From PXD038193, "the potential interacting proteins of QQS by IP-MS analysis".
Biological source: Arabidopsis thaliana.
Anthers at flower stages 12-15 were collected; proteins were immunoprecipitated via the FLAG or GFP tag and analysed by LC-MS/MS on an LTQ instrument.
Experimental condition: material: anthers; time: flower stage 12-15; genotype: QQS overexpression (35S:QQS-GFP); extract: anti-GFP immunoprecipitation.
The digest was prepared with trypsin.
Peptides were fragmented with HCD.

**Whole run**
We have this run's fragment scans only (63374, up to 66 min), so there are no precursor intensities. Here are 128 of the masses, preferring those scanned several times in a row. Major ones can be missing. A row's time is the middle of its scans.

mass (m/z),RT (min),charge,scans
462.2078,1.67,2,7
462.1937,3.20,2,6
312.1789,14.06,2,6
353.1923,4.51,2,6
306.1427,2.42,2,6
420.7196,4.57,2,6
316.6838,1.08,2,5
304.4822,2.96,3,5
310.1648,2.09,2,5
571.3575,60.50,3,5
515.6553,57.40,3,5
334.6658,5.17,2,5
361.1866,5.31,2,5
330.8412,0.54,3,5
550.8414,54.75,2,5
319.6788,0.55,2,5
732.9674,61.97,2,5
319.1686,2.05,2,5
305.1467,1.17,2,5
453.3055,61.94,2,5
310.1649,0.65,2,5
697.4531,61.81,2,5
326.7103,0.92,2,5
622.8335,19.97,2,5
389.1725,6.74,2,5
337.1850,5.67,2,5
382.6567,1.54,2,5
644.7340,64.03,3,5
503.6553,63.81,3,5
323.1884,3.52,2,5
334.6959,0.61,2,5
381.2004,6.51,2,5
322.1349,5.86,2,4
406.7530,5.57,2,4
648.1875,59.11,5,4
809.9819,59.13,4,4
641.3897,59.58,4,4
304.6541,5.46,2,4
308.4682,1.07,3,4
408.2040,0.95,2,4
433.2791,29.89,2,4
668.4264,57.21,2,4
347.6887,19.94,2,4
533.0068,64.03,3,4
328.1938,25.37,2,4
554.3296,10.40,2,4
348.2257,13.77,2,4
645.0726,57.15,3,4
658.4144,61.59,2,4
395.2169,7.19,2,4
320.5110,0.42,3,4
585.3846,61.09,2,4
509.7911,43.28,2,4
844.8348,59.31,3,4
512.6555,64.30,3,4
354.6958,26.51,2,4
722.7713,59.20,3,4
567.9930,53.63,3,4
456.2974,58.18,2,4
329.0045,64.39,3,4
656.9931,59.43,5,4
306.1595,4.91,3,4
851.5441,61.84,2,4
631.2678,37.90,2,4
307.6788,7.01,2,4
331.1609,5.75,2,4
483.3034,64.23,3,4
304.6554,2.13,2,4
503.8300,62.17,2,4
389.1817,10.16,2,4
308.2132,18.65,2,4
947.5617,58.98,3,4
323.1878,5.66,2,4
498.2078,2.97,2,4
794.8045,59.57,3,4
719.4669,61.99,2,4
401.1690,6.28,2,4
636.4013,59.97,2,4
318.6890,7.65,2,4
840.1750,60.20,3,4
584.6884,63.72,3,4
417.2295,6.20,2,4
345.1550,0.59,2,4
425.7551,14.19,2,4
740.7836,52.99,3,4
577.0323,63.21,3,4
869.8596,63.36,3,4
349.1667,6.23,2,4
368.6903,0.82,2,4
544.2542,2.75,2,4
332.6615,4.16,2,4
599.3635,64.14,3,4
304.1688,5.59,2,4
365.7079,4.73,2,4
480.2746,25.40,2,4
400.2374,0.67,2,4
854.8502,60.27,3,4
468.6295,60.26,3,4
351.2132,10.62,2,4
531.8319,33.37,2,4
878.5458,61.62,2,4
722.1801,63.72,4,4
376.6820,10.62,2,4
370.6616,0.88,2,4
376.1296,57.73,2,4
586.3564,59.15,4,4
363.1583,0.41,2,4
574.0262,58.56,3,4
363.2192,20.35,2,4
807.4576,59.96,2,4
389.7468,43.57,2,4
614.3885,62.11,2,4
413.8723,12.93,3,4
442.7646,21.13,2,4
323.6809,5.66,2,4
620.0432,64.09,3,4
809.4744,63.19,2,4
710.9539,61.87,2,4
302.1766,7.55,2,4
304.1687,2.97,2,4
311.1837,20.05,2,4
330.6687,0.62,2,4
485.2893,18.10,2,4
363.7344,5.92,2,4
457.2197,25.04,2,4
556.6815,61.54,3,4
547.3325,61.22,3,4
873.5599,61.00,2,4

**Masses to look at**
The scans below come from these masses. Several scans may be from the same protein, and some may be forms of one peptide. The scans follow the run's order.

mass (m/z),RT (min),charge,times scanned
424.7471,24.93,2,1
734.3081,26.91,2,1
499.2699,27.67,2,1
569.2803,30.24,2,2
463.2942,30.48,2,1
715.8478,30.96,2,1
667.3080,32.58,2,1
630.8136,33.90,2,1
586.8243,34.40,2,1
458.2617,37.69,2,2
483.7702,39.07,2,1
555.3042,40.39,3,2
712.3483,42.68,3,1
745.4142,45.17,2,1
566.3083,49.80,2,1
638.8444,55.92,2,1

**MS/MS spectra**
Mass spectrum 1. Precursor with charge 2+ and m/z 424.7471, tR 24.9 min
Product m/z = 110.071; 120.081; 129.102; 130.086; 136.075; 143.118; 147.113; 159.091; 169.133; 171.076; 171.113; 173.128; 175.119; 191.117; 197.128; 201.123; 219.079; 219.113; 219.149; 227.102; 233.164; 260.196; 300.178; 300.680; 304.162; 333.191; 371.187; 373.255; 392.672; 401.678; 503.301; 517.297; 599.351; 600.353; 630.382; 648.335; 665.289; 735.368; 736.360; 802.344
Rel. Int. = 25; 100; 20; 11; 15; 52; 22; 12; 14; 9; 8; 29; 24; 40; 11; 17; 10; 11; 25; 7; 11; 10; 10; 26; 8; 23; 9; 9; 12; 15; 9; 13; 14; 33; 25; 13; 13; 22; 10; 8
Peak assignments: 147.113 y1 +K, 260.196 y2 +L, 517.297 y4 +EQ, 630.382 y5 +I, 219.113 b2 +AF, 129.102 y1-H2O, 130.086 y1-NH3, 191.117 a2, 120.081 imm F
Best candidate: AFIEQLK
Estimated probability: 95%
Source protein: Xanthine dehydrogenase 1 (XDH1, Q8GUQ8) (or a close relative)

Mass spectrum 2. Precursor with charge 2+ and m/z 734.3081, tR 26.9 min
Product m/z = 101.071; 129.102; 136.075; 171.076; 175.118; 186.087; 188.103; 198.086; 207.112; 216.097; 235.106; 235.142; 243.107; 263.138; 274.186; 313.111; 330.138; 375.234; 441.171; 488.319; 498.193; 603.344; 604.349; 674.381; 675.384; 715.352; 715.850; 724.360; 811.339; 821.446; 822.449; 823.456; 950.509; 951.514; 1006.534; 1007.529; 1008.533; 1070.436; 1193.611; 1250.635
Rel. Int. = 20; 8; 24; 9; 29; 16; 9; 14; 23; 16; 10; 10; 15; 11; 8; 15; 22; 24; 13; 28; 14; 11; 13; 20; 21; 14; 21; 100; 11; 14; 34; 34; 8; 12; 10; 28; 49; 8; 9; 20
Peak assignments: 811.339 y6, 1070.436 y8 +C(+57.02)V, 235.106 b2 +SF, 129.102 y1-H2O, 207.112 a2, 101.071 imm Q, 136.075 imm Y
Best candidate: SFYC(+57.02)VYEQEDK
Estimated probability: 90%
Source protein: 3-ketoacyl-CoA synthase 6 (CUT1, Q9XF43)

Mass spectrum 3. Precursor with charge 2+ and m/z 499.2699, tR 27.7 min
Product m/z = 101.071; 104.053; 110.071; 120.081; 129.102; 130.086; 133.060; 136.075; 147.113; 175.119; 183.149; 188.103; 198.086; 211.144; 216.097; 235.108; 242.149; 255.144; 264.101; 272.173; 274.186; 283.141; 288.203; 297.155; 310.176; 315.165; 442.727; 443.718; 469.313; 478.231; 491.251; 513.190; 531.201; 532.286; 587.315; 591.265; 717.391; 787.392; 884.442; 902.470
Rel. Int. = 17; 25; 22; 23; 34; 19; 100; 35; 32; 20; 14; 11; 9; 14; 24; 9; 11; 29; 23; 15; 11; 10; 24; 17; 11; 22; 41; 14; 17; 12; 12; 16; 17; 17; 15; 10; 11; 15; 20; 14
Peak assignments: no assignments
Best candidate: no confident match

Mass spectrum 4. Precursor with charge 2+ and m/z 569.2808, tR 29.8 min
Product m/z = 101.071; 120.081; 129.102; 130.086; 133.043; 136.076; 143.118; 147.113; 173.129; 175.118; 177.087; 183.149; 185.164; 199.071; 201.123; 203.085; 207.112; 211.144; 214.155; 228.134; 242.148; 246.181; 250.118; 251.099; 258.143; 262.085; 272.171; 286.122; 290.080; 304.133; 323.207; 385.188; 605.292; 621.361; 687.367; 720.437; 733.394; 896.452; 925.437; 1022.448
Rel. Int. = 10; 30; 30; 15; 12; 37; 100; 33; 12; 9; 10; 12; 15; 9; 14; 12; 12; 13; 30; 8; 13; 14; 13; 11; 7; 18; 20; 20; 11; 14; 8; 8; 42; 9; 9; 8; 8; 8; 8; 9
Peak assignments: 147.113 y1 +K, 246.181 y2 +V, 621.361 y5 +DFI, 290.080 b2 +C(+57.02)E, 129.102 y1-H2O, 130.086 y1-NH3, 133.043 a1, 262.085 a2, 101.071 imm Q, 120.081 imm F
Best candidate: C(+57.02)EQVDFIVK
Estimated probability: 90%
Source protein: CYP77A6 (AXX17_At3g10390, A0A384LHU4)

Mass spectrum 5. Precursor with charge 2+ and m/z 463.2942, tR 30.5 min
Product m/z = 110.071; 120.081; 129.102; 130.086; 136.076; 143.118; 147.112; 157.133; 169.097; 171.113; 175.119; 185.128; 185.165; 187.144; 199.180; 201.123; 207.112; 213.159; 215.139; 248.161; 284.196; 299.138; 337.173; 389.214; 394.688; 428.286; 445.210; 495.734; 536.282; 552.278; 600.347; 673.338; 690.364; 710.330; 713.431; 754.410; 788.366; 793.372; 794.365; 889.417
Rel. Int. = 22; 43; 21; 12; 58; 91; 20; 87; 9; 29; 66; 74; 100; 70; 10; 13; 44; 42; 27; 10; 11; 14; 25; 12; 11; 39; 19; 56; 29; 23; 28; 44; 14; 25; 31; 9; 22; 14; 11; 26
Peak assignments: 175.119 y1 +R, 600.347 y5, 713.431 y6 +I, 213.159 b2 +VL, 185.165 a2
Best candidate: VLITLNPR
Estimated probability: 90%
Source protein: CYP77A6 (AXX17_At3g10390, A0A384LHU4)
Likely interfering peptide: LAVITTDHFVDR, charge 3, m/z 462.92; its peaks: 185.128 b2, 284.196 b3, 389.214 y3, 536.282 y4, 673.338 y5, 788.366 y6, 889.417 y7

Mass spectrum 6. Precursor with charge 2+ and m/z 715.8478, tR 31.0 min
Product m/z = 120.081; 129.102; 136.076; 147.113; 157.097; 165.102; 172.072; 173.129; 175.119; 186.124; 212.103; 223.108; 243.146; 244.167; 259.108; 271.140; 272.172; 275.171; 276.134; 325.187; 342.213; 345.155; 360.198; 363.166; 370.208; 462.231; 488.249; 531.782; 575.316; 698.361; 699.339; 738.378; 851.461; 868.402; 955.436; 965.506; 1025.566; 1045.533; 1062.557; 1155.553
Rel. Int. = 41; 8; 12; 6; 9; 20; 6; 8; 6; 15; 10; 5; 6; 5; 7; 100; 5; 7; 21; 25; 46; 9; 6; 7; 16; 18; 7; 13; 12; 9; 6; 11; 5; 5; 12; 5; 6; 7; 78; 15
Peak assignments: 147.113 y1 +K, 275.171 y3 +GA, 868.402 y8, 955.436 y9 +S, 1155.553 y11 +SI, 276.134 b2 +FQ, 363.166 b3 +S, 129.102 y1-H2O, 259.108 b2-NH3, 345.155 b3-H2O, 120.081 imm F, 136.076 imm Y
Best candidate: FQSISYSDIDGAK
Estimated probability: 90%
Source protein: Xanthine dehydrogenase 1 (XDH1, Q8GUQ8) (or a close relative)

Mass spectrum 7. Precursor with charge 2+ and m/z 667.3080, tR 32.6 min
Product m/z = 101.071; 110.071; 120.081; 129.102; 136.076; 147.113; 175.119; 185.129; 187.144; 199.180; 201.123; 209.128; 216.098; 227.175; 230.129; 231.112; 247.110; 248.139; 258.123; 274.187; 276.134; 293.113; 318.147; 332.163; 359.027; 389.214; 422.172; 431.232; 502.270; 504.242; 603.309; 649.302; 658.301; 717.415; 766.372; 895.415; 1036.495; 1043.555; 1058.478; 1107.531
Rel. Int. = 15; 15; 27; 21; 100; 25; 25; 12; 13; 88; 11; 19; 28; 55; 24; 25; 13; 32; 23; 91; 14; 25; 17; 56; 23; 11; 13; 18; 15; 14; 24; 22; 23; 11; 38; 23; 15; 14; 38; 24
Peak assignments: 175.119 y1 +R, 274.187 y2 +V, 389.214 y3 +D, 504.242 y4 +D, 603.309 y5 +V, 766.372 y6 +Y, 895.415 y7 +E, 1058.478 y8 +Y, 276.134 b2 +QF, 258.123 b2-H2O, 422.172 b3-NH3, 101.071 a1, 248.139 a2, 658.301 parent-H2O++, 293.113 int(YE), 120.081 imm F, 136.076 imm Y
Best candidate: QFYEYVDDVR
Estimated probability: 99%
Source protein: CYP77A6 (AXX17_At3g10390, A0A384LHU4)

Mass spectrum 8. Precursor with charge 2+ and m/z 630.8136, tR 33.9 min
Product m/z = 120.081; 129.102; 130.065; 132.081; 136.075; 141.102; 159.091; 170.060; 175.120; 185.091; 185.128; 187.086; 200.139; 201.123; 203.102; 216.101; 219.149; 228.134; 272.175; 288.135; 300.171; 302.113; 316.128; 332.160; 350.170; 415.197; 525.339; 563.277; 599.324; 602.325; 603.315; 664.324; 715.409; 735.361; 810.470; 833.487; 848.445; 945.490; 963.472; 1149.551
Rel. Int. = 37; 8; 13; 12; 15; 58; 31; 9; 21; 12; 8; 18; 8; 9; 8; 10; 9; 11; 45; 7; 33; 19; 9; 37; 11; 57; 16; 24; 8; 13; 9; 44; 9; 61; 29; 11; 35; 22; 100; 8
Peak assignments: 175.120 y1 +R, 602.325 y5, 715.409 y6 +I, 945.490 y8 +TE, 316.128 b2 +WE, 288.135 a2, 159.091 imm W
Best candidate: WETEIAENLR
Estimated probability: 90%
Source protein: NADH dehydrogenase [ubiquinone] iron-sulfur protein 8-A, mitochondrial (At1g79010, Q42599) (or a close relative)

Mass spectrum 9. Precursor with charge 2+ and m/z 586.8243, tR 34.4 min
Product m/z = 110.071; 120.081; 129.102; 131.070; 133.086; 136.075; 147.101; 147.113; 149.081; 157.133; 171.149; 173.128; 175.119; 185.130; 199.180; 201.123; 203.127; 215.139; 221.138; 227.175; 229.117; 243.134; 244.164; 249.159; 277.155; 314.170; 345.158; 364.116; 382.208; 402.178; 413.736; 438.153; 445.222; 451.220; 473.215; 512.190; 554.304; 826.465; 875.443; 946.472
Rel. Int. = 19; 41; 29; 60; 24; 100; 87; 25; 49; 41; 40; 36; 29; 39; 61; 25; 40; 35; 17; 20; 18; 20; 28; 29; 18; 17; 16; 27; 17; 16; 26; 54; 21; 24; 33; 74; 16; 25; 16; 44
Peak assignments: 175.119 y1 +R, 946.472 y7, 227.175 b2 +LI, 199.180 a2
Best candidate: LITENWIQR
Estimated probability: 90%
Source protein: Xanthine dehydrogenase 1 (XDH1, Q8GUQ8) (or a close relative)

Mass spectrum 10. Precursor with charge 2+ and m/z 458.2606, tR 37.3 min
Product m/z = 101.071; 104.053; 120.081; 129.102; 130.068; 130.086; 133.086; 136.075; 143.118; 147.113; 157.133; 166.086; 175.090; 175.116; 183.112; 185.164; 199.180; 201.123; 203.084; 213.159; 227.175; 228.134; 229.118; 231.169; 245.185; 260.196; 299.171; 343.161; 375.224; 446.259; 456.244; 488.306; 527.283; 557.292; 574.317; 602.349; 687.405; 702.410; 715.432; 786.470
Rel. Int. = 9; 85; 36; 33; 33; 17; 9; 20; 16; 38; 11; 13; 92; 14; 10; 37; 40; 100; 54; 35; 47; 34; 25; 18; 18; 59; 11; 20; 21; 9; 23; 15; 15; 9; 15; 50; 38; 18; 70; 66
Peak assignments: 147.113 y1 +K, 260.196 y2 +L, 446.259 y4 +DA, 574.317 y5 +Q, 687.405 y6 +L, 229.118 b2 +DL, 129.102 y1-H2O, 130.086 y1-NH3, 557.292 y5-NH3, 201.123 a2, 101.071 imm Q
Best candidate: DLLQDALK
Estimated probability: 98%
Source protein: Xanthine dehydrogenase 1 (XDH1, Q8GUQ8)

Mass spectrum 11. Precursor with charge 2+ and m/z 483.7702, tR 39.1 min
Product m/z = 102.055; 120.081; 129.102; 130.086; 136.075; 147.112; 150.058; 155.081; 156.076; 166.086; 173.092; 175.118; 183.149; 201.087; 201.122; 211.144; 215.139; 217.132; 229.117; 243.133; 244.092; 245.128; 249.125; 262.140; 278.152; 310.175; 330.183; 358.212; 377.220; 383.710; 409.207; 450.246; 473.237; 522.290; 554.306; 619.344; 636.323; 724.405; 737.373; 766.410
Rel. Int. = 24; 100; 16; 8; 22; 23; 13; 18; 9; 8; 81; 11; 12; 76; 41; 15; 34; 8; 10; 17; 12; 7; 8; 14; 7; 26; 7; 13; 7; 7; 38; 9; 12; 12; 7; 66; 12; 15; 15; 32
Peak assignments: 147.112 y1 +K, 278.152 y2 +M, 377.220 y3 +V, 724.405 y6 +FTV, 243.133 b2 +LE, 129.102 y1-H2O, 130.086 y1-NH3, 473.237 b4-H2O, 215.139 a2, 330.183 int(VVM), 102.055 imm E, 120.081 imm F
Best candidate: LEFTVVMK
Estimated probability: 85%
Other candidates: IEFTVVMK (prob. 10%)
Source protein: CYP77A6 (AXX17_At3g10390, A0A384LHU4) (or a close relative)
Likely interfering peptide: AEFPIFDK, charge 2, m/z 483.75; its peaks: 201.087 b2, 262.140 y2, 409.207 y3, 522.290 y4, 619.344 y5, 766.410 y6

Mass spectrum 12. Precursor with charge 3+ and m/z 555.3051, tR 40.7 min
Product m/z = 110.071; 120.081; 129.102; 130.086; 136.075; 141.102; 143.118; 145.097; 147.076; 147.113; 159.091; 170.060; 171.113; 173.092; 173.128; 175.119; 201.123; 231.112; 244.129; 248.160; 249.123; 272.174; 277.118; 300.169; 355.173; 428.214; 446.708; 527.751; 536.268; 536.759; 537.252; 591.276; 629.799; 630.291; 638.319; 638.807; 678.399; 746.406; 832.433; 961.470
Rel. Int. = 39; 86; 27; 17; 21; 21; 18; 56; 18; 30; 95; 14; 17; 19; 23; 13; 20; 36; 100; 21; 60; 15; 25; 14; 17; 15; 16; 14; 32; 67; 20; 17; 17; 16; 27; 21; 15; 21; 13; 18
Peak assignments: no assignments
Best candidate: no confident match

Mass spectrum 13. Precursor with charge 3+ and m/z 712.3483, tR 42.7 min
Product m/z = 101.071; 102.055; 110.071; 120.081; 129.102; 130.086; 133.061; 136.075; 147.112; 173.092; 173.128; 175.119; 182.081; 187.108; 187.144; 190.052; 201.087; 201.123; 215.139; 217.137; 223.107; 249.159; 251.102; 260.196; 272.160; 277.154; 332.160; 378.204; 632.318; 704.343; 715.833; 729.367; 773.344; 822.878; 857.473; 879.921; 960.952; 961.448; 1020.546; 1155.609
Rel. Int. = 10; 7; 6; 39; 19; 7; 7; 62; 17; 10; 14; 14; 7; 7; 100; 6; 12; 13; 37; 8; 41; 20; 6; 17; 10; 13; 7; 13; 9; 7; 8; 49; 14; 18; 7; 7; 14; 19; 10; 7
Peak assignments: 175.119 y1 +R, 632.318 y5, 729.367 y6 +P, 857.473 y7 +K, 715.833 y11++, 773.344 y12++ +D, 822.878 y13++ +V, 960.952 y15++ +YL, 215.139 b2 +TI, 378.204 b3 +Y, 187.144 a2, 173.128 int(VT-CO), 201.123 int(VT), 223.107 int(YS-CO), 249.159 int(IY-CO), 251.102 int(YS), 277.154 int(IY), 136.075 imm Y, 961.448 y15++ isotope
Best candidate: TIYLVDYSC(+57.02)YKPPVTC(+57.02)R
Estimated probability: 99%
Source protein: 3-ketoacyl-CoA synthase 6 (CUT1, Q9XF43)

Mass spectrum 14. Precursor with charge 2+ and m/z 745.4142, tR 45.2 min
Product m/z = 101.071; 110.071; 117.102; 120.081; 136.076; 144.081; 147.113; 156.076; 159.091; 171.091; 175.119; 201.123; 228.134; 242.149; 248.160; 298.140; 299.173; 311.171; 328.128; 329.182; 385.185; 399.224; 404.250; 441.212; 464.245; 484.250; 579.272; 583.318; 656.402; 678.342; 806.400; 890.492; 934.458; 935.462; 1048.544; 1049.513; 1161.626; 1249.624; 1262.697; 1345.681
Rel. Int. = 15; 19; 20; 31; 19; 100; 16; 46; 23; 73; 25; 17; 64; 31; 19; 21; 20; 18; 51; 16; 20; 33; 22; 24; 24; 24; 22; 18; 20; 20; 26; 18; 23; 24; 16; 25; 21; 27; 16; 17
Peak assignments: 147.113 y1 +K, 656.402 y6, 890.492 y8 +SF, 1262.697 y12, 228.134 b2 +VQ, 299.173 b3 +A, 201.123 y2-NH3, 583.318 b6-NH3, 101.071 imm Q, 120.081 imm F
Best candidate: VQASTLSFPEVIAK
Estimated probability: 90%
Source protein: Putative mitochondrial carrier protein (At2g35800, Q9SJ70)

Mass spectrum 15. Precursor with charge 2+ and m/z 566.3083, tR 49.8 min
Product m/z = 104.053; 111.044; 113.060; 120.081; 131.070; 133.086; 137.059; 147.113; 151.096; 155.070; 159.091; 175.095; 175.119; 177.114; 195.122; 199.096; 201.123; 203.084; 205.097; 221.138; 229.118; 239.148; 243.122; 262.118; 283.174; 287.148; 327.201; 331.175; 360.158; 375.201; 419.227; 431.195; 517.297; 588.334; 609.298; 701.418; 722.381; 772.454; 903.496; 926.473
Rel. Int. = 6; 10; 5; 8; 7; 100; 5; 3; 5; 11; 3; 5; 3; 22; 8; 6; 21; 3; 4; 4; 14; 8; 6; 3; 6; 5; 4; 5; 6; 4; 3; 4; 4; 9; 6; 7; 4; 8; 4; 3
Peak assignments: 147.113 y1 +K, 517.297 y5, 588.334 y6 +A, 701.418 y7 +I, 772.454 y8 +A, 903.496 y9 +M, 229.118 b2 +DL, 360.158 b3 +M, 431.195 b4 +A, 201.123 a2, 104.053 imm M
Best candidate: DLMAIAGEALK
Estimated probability: 99%
Source protein: 3-ketoacyl-CoA synthase 6 (CUT1, Q9XF43) (or a close relative)

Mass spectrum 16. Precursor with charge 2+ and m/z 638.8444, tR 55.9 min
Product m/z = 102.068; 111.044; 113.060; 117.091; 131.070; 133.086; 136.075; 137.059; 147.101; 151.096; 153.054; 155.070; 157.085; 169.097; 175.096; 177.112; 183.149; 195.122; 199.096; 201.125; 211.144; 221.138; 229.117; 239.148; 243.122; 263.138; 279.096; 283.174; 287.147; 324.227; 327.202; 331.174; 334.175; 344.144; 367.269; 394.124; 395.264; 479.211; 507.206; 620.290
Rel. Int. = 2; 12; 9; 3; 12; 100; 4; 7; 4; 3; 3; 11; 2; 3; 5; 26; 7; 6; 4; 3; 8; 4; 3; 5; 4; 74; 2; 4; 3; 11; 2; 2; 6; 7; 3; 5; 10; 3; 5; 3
Peak assignments: 263.138 y2 +PF, 334.175 y3 +A, 229.117 b2 +ID, 344.144 b3 +D, 507.206 b4 +Y, 620.290 b5 +L, 201.125 a2, 479.211 a4, 324.227 int(LPI), 394.124 int(DDY), 395.264 int(PILA), 136.075 imm Y
Best candidate: IDDYLPILAPF
Estimated probability: 50%
Other candidates: LDDYLPILAPF (prob. 50%)
Source protein: CYP77A6 (AXX17_At3g10390, A0A384LHU4)

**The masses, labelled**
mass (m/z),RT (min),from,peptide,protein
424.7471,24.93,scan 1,AFIEQLK,XDH1 (or a close relative)
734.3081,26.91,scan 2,SFYC(+57.02)VYEQEDK,CUT1
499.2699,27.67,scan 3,unknown,-
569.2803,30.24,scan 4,C(+57.02)EQVDFIVK,CYP77A6 (A0A384LHU4)
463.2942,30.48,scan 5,VLITLNPR,CYP77A6 (A0A384LHU4)
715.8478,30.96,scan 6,FQSISYSDIDGAK,XDH1 (or a close relative)
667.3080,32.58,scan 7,QFYEYVDDVR,CYP77A6 (A0A384LHU4)
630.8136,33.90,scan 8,WETEIAENLR,At1g79010 (or a close relative)
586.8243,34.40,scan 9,LITENWIQR,XDH1 (or a close relative)
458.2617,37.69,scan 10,DLLQDALK,XDH1
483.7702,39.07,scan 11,LEFTVVMK,CYP77A6 (A0A384LHU4) (or a close relative)
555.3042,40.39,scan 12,unknown,-
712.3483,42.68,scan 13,TIYLVDYSC(+57.02)YKPPVTC(+57.02)R,CUT1
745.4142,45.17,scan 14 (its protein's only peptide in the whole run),VQASTLSFPEVIAK,Putative mitochondrial carrier protein (Q9SJ70) (rests on one peptide)
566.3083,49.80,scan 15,DLMAIAGEALK,CUT1 (or a close relative)
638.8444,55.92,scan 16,IDDYLPILAPF (I or L uncertain),CYP77A6 (A0A384LHU4)

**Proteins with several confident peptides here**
- Scans 1, 6, 9 and 10: 4 peptides of Xanthine dehydrogenase 1 (XDH1, Q8GUQ8). These scans cover residues 222-234, 357-363, 511-518 and 950-958 of its 1361 residues. 3 of the peptides could also come from a close relative.
- Scans 2, 13 and 15: 3 peptides of 3-ketoacyl-CoA synthase 6 (CUT1, Q9XF43). These scans cover residues 88-104, 311-321 and 332-342 of its 497 residues. 1 of the peptides could also come from a close relative.
- Scans 4, 5, 7, 11 and 16: 5 peptides of CYP77A6 (AXX17_At3g10390, A0A384LHU4). These scans cover residues 65-74, 223-241, 254-262 and 495-502 of its 513 residues. 1 of the peptides could also come from a close relative.